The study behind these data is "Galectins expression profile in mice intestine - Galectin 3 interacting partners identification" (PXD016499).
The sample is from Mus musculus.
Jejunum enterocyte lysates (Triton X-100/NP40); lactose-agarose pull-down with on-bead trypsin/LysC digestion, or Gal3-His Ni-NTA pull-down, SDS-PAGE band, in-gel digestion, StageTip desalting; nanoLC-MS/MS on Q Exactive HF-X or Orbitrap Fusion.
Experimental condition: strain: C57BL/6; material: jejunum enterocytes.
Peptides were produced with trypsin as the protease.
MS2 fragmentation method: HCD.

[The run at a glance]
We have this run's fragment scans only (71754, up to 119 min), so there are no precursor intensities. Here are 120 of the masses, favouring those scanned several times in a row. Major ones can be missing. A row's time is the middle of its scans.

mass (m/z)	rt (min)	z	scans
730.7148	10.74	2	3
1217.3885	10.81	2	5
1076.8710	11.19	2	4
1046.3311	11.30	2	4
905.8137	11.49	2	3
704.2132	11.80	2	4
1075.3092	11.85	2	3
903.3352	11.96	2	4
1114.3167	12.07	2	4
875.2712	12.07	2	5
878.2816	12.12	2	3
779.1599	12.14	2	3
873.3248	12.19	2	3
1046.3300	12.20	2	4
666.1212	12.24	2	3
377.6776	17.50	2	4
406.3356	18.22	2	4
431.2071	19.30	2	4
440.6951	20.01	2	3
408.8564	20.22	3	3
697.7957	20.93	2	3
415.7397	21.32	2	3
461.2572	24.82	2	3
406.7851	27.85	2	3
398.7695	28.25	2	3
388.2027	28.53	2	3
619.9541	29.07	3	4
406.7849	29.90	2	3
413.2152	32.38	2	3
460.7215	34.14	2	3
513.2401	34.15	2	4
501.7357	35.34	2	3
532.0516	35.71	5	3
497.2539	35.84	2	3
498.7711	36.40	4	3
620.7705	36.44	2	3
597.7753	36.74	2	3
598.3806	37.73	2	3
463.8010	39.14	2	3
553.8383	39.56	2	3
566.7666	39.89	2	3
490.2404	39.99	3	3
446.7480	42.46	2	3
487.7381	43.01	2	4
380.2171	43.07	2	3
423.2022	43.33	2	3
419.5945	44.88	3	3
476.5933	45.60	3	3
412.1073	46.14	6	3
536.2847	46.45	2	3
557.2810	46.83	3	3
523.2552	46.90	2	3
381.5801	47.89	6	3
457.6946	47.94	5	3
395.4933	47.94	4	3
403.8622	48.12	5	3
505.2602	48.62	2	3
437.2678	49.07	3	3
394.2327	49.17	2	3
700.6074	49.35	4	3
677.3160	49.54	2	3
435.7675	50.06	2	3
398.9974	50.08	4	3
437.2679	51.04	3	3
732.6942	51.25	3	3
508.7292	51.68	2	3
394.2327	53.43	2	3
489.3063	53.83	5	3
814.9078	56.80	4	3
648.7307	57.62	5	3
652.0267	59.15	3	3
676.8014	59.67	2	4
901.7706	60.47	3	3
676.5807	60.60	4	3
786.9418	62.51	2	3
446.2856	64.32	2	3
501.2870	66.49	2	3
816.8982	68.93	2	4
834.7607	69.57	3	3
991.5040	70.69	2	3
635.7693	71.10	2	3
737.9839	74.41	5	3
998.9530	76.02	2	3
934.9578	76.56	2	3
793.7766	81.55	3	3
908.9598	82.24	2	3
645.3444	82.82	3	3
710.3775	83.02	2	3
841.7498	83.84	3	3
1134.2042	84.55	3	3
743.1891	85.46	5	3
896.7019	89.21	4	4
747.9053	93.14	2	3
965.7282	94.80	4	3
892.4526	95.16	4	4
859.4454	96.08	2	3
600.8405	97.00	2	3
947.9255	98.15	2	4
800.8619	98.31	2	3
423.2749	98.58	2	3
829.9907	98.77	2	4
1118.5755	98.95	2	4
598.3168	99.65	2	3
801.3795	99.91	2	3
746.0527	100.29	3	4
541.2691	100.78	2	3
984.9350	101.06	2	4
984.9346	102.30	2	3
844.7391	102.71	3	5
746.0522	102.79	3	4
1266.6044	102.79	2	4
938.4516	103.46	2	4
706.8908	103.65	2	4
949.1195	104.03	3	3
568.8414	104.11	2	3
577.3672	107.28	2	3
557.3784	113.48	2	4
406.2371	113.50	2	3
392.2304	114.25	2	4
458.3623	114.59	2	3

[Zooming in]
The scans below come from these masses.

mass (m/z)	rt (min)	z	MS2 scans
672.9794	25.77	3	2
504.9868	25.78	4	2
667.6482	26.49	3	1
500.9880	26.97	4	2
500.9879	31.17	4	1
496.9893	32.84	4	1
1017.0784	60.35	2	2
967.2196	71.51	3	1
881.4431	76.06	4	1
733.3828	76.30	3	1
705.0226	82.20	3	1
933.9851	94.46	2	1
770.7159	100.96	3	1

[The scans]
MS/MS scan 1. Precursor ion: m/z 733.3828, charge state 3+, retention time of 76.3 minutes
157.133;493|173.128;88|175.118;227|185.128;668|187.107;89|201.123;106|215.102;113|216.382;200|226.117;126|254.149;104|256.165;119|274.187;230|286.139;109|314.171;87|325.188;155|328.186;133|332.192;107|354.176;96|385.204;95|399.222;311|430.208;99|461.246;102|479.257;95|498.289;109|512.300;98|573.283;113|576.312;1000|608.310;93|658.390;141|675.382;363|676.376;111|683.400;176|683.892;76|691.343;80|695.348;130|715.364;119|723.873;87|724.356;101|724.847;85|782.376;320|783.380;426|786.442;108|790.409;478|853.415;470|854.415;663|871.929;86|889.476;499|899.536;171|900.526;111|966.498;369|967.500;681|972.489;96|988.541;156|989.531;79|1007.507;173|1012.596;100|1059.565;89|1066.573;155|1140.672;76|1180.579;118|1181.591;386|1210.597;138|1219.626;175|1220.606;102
Fragment matches:
m/z 332.192: y4
m/z 479.257: y5 +F
m/z 576.312: y6 +P
m/z 675.382: y7 +V
m/z 790.409: y8 +D
m/z 889.476: y9 +V
m/z 988.541: y10 +V
m/z 1219.626: y12 +C[Carbamidomethyl]A
m/z 871.929: y16(2+)
m/z 1007.507: y19(2+) +ASL
m/z 185.128: b2 +AL
m/z 256.165: b3 +A
m/z 1210.597: b11
m/z 201.123: y2-17
m/z 325.188: b4-18
m/z 157.133: a2
m/z 314.171: int(VVD)
m/z 385.204: int(AVVD)
m/z 430.208: int(C[Carbamidomethyl]AVV)
Rank 1: ALASLMTYKC[Carbamidomethyl]AVVDVPFGGAK
Match probability: 99%
Other contenders: none in contention
Further peaks fit a co-eluting peptide: LAVDVIASSFGQTR, charge 2, m/z 732.40; its peaks: y1 175.118, b4 399.222, y4 461.246, b5 498.289, y5 608.310, y6 695.348, y7 782.376, y8 853.415, y9 966.498

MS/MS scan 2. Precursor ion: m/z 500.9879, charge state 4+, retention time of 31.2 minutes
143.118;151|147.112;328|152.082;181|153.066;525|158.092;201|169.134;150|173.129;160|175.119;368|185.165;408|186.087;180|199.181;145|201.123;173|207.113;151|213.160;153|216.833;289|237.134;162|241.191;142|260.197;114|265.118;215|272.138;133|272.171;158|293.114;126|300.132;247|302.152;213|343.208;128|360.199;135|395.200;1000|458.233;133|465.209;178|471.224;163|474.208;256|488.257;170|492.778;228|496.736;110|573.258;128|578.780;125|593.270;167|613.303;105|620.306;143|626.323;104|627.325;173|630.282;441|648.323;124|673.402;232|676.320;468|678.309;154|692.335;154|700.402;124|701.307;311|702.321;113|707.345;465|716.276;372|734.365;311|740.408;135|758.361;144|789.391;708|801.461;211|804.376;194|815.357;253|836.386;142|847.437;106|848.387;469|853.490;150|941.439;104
Fragment matches:
m/z 175.119: y1 +R
m/z 360.199: y3 +AN
m/z 488.257: y4 +Q
m/z 676.320: y6 +GM
m/z 804.376: y7 +Q
m/z 941.439: y8 +H
m/z 471.224: y8(2+)
m/z 620.306: y11(2+) +NAL
m/z 474.208: b8(2+)
m/z 158.092: y1-17
m/z 272.138: y2-17
m/z 465.209: b8-18(2+)
m/z 848.387: b15-17(2+)
m/z 152.082: a1
m/z 496.736: prec-17(4+)
Rank 1: [Acetyl]-HLNSHMNALHQGMQANR
Match probability: 85%
Other contenders: something unlisted (prob. 15%)

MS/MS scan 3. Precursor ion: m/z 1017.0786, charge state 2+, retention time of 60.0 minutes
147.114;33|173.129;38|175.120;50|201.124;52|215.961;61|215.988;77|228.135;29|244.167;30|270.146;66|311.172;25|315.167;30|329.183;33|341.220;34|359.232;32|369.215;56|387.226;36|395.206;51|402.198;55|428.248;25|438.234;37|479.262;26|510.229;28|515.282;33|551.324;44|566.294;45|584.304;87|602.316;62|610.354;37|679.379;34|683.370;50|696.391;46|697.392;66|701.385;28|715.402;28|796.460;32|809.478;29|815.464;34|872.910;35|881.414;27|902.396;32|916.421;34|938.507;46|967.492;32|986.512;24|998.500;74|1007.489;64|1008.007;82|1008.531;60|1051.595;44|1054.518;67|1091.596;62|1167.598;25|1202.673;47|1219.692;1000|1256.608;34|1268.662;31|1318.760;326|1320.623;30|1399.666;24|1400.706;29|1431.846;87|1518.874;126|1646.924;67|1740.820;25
Fragment matches:
m/z 147.114: y1 +K
m/z 696.391: y6
m/z 809.478: y7 +I
m/z 938.507: y8 +E
m/z 1051.595: y9 +L
m/z 1219.692: y11 +PA
m/z 610.354: y11(2+)
m/z 1318.760: y12 +V
m/z 1431.846: y13 +I
m/z 1518.874: y14 +S
m/z 1646.924: y15 +Q
m/z 201.124: b2 +IS
m/z 387.226: b4 +SV
m/z 515.282: b5 +Q
m/z 602.316: b6 +S
m/z 715.402: b7 +I
m/z 1202.673: y11-17
m/z 815.464: y15-17(2+)
m/z 270.146: b3-18
m/z 369.215: b4-18
m/z 584.304: b6-18
m/z 697.392: b7-18
m/z 796.460: b8-18
m/z 173.129: a2
m/z 359.232: a4
m/z 228.135: int(VQ)
m/z 311.172: int(QSI-18)
m/z 315.167: int(SVQ)
m/z 329.183: int(QSI)
m/z 402.198: int(SSVQ)
m/z 428.248: int(VQSI)
Rank 1: ISSVQSIVPALEIANAHRK
Match probability: 99%
Other contenders: none in contention

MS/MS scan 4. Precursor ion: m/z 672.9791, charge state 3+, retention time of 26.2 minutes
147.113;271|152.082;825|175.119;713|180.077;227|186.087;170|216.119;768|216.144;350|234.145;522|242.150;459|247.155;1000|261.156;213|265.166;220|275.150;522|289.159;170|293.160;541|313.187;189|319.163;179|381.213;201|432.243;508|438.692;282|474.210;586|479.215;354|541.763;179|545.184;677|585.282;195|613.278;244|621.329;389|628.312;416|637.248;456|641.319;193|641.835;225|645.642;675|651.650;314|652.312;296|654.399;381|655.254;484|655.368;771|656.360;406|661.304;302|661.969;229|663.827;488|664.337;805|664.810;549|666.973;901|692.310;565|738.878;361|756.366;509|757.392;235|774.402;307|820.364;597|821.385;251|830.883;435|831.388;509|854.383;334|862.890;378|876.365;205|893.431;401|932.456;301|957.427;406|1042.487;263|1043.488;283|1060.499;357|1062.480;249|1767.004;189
Against scan 2, the neutral mass is about 15.99 Da heavier. The peaks in common include scan 2's b8(2+) and y1. Moved by the same mass, divided by the ion's charge: scan 2's y6 to 692.310, y7 to 820.364, y8 to 957.427, y8(2+) to 479.215, y11(2+) to 628.312.
Fragment matches:
m/z 175.119: y1 +R
m/z 289.159: y2 +N
m/z 692.310: y6
m/z 820.364: y7 +Q
m/z 957.427: y8 +H
m/z 479.215: y8(2+)
m/z 628.312: y11(2+) +NAL
m/z 862.890: y15(2+)
m/z 180.077: b1 +[Acetyl]-H
m/z 293.160: b2 +L
m/z 876.365: b7
m/z 438.692: b7(2+)
m/z 474.210: b8(2+) +A
m/z 1060.499: b9 +L
m/z 893.431: y8-64
m/z 830.883: y15-64(2+)
m/z 854.383: y15-17(2+)
m/z 275.150: b2-18
m/z 613.278: b5-18
m/z 1042.487: b9-18
m/z 1043.488: b9-17
m/z 152.082: a1
m/z 265.166: a2
m/z 666.973: prec-18(3+)
m/z 831.388: y15-64(2+) M+1
Rank 1: [Acetyl]-HLNSHMNALHQGM[Oxidation]QANR
Match probability: 85%
Other contenders: something unlisted (prob. 15%)

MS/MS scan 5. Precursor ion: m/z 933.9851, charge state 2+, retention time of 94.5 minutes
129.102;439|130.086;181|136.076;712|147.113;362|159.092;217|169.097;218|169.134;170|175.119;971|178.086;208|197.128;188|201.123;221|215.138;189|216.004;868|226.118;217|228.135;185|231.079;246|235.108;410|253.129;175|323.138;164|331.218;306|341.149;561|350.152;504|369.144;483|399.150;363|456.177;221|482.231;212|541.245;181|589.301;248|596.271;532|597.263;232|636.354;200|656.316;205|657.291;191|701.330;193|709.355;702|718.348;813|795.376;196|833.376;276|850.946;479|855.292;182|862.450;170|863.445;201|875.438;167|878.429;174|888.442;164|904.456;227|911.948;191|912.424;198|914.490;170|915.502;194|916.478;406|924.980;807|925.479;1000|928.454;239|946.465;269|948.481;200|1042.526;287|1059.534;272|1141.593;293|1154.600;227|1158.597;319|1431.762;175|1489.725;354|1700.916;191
Fragment matches:
m/z 175.119: y1 +R
m/z 331.218: y2 +R
m/z 589.301: y4 +EE
m/z 718.348: y5 +E
m/z 833.376: y6 +D
m/z 946.465: y7 +I
m/z 1059.534: y8 +L
m/z 1158.597: y9 +V
m/z 636.354: y10(2+) +L
m/z 369.144: b2 +[Acetyl]-YY
m/z 482.231: b3 +L
m/z 596.271: b4 +N
m/z 709.355: b5 +L
m/z 701.330: y5-17
m/z 928.454: y7-18
m/z 1042.526: y8-17
m/z 1141.593: y9-17
m/z 178.086: a1
m/z 341.149: a2
m/z 924.980: prec-18(2+)
m/z 925.479: prec-17(2+)
m/z 228.135: int(LN)
m/z 136.076: imm. Y
Rank 1: [Acetyl]-YYLNLVLIDEEERR
Match probability: 90%
Other contenders: none in contention

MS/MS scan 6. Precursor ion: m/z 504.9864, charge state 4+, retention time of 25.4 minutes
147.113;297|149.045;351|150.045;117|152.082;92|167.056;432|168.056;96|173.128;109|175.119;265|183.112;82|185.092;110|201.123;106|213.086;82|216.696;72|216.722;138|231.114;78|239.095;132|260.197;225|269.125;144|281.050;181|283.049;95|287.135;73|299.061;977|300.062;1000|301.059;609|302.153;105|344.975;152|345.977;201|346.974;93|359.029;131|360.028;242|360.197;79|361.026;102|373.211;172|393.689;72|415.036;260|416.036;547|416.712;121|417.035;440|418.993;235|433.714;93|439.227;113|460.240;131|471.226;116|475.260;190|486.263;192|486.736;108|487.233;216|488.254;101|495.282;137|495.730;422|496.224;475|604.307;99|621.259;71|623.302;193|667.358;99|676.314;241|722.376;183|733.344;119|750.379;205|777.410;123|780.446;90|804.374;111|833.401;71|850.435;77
Fragment matches:
m/z 175.119: y1 +R
m/z 360.197: y3 +AN
m/z 488.254: y4 +Q
m/z 676.314: y6 +GM
m/z 804.374: y7 +Q
m/z 152.082: a1
Rank 1: [Acetyl]-HLNSHM[Oxidation]NALHQGMQANR
Match probability: 20%
Other contenders: [Acetyl]-HLNSHMNALH[Oxidation]QGMQANR (prob. 10%); something unlisted (prob. 70%)
Localization is not certain.

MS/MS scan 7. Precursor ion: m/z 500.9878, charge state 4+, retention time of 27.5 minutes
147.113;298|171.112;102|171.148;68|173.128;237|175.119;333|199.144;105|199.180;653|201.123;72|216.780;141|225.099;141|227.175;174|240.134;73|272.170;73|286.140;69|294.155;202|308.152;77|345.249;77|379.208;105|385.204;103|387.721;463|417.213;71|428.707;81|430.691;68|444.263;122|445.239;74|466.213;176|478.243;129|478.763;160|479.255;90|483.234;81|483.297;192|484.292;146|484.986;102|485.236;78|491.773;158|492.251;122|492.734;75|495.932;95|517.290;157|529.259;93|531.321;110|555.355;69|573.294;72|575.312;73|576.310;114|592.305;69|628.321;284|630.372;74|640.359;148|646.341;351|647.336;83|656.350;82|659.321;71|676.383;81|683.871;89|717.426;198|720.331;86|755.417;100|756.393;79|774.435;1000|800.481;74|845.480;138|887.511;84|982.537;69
Fragment matches: nothing assigned
Rank 1: no peptide assigned

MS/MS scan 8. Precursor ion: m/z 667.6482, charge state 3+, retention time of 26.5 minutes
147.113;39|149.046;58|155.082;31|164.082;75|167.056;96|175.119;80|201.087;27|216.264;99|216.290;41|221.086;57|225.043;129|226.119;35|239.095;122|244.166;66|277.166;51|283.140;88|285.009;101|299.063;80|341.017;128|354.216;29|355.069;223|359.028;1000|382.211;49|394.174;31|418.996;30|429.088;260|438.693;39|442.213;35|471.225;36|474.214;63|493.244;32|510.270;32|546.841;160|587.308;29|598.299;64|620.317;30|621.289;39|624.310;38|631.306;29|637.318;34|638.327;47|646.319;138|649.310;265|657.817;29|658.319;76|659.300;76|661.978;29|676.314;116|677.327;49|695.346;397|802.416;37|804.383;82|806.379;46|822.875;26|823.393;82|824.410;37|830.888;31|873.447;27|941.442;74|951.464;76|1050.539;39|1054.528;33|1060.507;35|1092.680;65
Fragment matches:
m/z 175.119: y1 +R
m/z 676.314: y6
m/z 804.383: y7 +Q
m/z 941.442: y8 +H
m/z 471.225: y8(2+)
m/z 1054.528: y9 +L
m/z 164.082: b1 +[Delta:H(2)C(2)]-H
m/z 277.166: b2 +L
m/z 438.693: b7(2+)
m/z 474.214: b8(2+) +A
m/z 1060.507: b9 +L
m/z 659.300: y6-17
m/z 646.319: prec-64(3+)
m/z 661.978: prec-17(3+)
Rank 1: [Delta:H(2)C(2)]-HLNSHM[Oxidation]NALHQGMQANR
Match probability: 25%
Other contenders: [Delta:H(2)C(2)]-HLNSH[Oxidation]MNALHQGMQANR (prob. 10%); something unlisted (prob. 65%)
Localization is not certain.

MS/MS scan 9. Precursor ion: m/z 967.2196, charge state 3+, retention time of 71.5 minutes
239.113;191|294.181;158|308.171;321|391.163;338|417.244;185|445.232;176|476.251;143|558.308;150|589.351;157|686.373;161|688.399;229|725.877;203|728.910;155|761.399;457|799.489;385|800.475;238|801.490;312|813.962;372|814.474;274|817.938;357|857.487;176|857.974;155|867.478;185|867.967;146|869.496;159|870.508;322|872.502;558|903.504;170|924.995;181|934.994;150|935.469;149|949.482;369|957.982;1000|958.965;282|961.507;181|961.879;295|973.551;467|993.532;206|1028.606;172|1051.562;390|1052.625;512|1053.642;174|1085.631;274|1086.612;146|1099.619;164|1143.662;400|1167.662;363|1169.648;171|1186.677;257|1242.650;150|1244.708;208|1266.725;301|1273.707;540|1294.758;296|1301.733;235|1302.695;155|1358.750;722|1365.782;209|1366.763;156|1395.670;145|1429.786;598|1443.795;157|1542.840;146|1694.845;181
Fragment matches:
m/z 872.502: y7
m/z 973.551: y8 +T
m/z 1086.612: y9 +I
m/z 1143.662: y10 +G
m/z 1244.708: y11 +T
m/z 1301.733: y12 +G
m/z 1358.750: y13 +G
m/z 1429.786: y14 +A
m/z 1542.840: y15 +I
m/z 1167.662: b11
m/z 1365.782: y14-64
Rank 1: SNPVVRTVKSVGMIAGGTGITPM[Oxidation]LQVIR isolated at M+2
Match probability: 80%
Other contenders: SN[Deamidated]PVVRTVKSVGMIAGGTGITPM[Oxidation]LQVIR isolated at M+1 (prob. 5%); something unlisted (prob. 15%)
A deamidated peptide is hard to tell from a heavier isotope of the unmodified one.

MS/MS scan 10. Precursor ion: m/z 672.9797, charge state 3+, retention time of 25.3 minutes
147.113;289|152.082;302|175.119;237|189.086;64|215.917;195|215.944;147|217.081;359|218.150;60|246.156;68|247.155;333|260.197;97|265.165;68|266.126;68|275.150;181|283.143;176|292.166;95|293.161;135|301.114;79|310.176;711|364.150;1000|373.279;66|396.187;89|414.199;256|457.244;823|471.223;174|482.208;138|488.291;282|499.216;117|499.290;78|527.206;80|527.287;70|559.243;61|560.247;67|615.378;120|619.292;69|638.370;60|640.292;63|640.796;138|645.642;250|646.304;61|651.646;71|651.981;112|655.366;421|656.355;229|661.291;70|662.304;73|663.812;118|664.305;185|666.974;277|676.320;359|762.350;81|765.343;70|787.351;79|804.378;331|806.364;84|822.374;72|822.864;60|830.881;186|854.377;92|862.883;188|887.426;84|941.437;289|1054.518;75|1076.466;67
Same precursor as scan 4. A modification may sit on another residue here, which would move the fragments between the two sites. Shared peaks include scan 4's b2, y1 and y15(2+).
Fragment matches:
m/z 175.119: y1 +R
m/z 619.292: y5
m/z 676.320: y6 +G
m/z 804.378: y7 +Q
m/z 941.437: y8 +H
m/z 471.223: y8(2+)
m/z 1054.518: y9 +L
m/z 762.350: y13(2+)
m/z 862.883: y15(2+) +NS
m/z 293.161: b2 +[Acetyl]-HL
m/z 482.208: b8(2+)
m/z 765.343: b13(2+)
m/z 787.351: y7-17
m/z 854.377: y15-17(2+)
m/z 275.150: b2-18
m/z 662.304: b11-18(2+)
m/z 152.082: a1
m/z 265.165: a2
m/z 651.646: prec-64(3+)
m/z 666.974: prec-18(3+)
m/z 651.981: prec-64(3+) M+1
Rank 1: [Acetyl]-HLNSHM[Oxidation]NALHQGMQANR
Match probability: 65%
Other contenders: [Acetyl]-HLNSH[Oxidation]MNALHQGMQANR (prob. 5%); something unlisted (prob. 30%)
Localization is not certain.

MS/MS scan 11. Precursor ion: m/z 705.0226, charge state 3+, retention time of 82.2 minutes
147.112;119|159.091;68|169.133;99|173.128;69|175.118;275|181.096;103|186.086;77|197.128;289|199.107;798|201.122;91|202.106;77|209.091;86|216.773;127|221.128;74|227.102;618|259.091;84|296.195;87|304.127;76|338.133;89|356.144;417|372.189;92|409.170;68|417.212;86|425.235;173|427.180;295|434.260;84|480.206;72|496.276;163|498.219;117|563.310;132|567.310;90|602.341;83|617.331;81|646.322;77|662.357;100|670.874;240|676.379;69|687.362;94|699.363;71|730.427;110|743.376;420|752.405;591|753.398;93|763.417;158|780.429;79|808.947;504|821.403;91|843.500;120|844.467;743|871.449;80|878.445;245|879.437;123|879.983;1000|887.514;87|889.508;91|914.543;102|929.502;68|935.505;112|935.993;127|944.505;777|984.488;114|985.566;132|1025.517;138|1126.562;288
Fragment matches:
m/z 147.112: y1 +K
m/z 434.260: y4 +SSI
m/z 676.379: y6 +LE
m/z 763.417: y7 +S
m/z 878.445: y8 +D
m/z 1025.517: y9 +F
m/z 1126.562: y10 +T
m/z 186.086: b2 +GQ
Rank 1: GQTQVLC[Carbamidomethyl]TVTFDSLESSIK
Match probability: 90%
Other contenders: none in contention

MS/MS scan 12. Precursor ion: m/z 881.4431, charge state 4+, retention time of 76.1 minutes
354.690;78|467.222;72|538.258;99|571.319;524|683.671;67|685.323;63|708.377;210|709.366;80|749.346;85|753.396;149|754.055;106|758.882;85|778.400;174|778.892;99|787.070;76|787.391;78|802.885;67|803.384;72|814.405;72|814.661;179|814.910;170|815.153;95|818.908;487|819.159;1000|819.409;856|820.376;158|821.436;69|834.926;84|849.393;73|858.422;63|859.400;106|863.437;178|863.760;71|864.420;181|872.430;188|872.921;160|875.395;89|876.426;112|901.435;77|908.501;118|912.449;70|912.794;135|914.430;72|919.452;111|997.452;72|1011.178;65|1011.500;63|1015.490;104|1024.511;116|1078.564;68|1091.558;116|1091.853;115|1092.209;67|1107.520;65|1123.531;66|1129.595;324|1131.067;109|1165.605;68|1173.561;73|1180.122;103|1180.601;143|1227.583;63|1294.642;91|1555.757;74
Fragment matches: nothing assigned
Rank 1: not identified

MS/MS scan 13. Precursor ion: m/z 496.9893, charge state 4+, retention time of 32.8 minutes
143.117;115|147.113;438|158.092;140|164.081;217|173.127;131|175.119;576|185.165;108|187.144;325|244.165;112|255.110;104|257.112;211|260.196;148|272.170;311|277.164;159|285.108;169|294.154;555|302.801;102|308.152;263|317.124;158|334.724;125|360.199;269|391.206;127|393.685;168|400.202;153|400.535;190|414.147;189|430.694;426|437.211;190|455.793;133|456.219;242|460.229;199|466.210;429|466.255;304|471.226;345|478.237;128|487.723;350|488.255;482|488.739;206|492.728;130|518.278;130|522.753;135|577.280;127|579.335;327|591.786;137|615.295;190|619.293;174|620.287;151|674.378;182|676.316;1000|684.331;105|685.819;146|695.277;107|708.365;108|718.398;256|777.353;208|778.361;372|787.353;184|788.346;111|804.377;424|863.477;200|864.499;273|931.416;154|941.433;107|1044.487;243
Compared with scan 2, the neutral mass is about 15.99 Da lighter. The peaks in common include scan 2's y1, y3, y4, y6, y7, y8 and y8(2+). Moved by the same mass, divided by the ion's charge: that scan's b8(2+) to 466.210.
Fragment matches:
m/z 175.119: y1 +R
m/z 360.199: y3 +AN
m/z 488.255: y4 +Q
m/z 619.293: y5 +M
m/z 676.316: y6 +G
m/z 804.377: y7 +Q
m/z 941.433: y8 +H
m/z 471.226: y8(2+)
m/z 685.819: y12(2+)
m/z 164.081: b1 +[Delta:H(2)C(2)]-H
m/z 277.164: b2 +L
m/z 391.206: b3 +N
m/z 478.237: b4 +S
m/z 615.295: b5 +H
m/z 308.152: b5(2+)
m/z 430.694: b7(2+) +MN
m/z 931.416: b8 +A
m/z 466.210: b8(2+)
m/z 1044.487: b9 +L
m/z 522.753: b9(2+)
m/z 437.211: b11(3+) +HQ
m/z 456.219: b12(3+) +G
m/z 158.092: y1-17
m/z 787.353: y7-17
m/z 460.229: b4-18
m/z 492.728: prec-17(4+)
m/z 317.124: int(MNA)
Rank 1: [Delta:H(2)C(2)]-HLNSHMNALHQGMQANR
Match probability: 90%
Other contenders: none in contention

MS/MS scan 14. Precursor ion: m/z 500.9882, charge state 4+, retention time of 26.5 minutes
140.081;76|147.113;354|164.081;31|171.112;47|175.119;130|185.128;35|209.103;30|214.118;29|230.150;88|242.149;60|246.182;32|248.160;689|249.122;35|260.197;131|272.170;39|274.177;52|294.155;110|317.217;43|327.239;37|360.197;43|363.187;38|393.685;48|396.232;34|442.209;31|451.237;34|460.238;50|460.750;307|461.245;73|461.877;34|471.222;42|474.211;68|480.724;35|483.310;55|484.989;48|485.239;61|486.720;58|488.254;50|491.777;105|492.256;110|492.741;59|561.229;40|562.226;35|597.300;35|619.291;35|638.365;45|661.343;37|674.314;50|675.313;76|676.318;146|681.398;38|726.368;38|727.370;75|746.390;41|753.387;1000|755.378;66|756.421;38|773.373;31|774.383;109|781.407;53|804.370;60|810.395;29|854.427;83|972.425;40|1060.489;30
Fragment matches:
m/z 175.119: y1 +R
m/z 360.197: y3 +AN
m/z 488.254: y4 +Q
m/z 619.291: y5 +M
m/z 676.318: y6 +G
m/z 804.370: y7 +Q
m/z 471.222: y8(2+) +H
m/z 164.081: b1 +[Delta:H(2)C(2)]-H
m/z 474.211: b8(2+)
m/z 1060.489: b9 +L
m/z 460.238: b4-18
m/z 597.300: b5-18
Rank 1: [Delta:H(2)C(2)]-HLNSHM[Oxidation]NALHQGMQANR
Match probability: 35%
Other contenders: something unlisted (prob. 65%)

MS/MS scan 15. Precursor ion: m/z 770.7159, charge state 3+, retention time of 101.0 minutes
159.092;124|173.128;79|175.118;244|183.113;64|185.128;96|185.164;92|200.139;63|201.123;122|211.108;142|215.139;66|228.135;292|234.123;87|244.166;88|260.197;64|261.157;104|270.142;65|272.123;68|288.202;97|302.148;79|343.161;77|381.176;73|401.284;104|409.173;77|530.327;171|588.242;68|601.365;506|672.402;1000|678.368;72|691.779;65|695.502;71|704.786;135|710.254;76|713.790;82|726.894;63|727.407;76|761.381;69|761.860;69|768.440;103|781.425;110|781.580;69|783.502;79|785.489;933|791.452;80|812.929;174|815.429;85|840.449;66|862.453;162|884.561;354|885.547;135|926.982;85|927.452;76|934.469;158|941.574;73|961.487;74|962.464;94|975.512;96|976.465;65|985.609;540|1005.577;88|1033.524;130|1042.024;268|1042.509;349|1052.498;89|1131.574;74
Fragment matches:
m/z 175.118: y1 +R
m/z 288.202: y2 +L
m/z 401.284: y3 +L
m/z 530.327: y4 +E
m/z 601.365: y5 +A
m/z 672.402: y6 +A
m/z 785.489: y7 +L
m/z 884.561: y8 +V
m/z 985.609: y9 +T
m/z 812.929: y16(2+)
m/z 862.453: y17(2+) +V
m/z 926.982: y18(2+) +E
m/z 1042.024: y20(2+) +DD
m/z 228.135: b2 +VQ
m/z 343.161: b3 +D
m/z 211.108: b2-17
m/z 200.139: a2
m/z 173.128: int(VT-28)
m/z 183.113: int(VT-18)
m/z 185.128: int(LA)
m/z 201.123: int(VT)
m/z 272.123: int(AAE)
Rank 1: VQDDEVGDGTTSVTVLAAELLR, carrying a sodium ion in place of a proton (+21.982 Da) at an undetermined site
Match probability: 90%
Other contenders: none in contention

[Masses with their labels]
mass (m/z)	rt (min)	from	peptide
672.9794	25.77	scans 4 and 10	[Acetyl]-HLNSHMNALHQGM[Oxidation]QANR
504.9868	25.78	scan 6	[Acetyl]-HLNSHM[Oxidation]NALHQGMQANR (only a guess)
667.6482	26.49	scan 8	[Delta:H(2)C(2)]-HLNSHM[Oxidation]NALHQGMQANR (only a guess)
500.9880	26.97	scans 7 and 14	[Delta:H(2)C(2)]-HLNSHM[Oxidation]NALHQGMQANR (only a guess)
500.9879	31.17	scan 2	[Acetyl]-HLNSHMNALHQGMQANR
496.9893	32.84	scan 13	[Delta:H(2)C(2)]-HLNSHMNALHQGMQANR
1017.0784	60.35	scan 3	ISSVQSIVPALEIANAHRK
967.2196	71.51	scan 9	SNPVVRTVKSVGMIAGGTGITPM[Oxidation]LQVIR isolated at M+2 (uncertain)
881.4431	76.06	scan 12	not assigned
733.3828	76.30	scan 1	ALASLMTYKC[Carbamidomethyl]AVVDVPFGGAK
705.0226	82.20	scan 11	GQTQVLC[Carbamidomethyl]TVTFDSLESSIK
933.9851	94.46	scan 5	[Acetyl]-YYLNLVLIDEEERR
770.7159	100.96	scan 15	VQDDEVGDGTTSVTVLAAELLR, carrying a sodium ion in place of a proton (+21.982 Da) at an undetermined site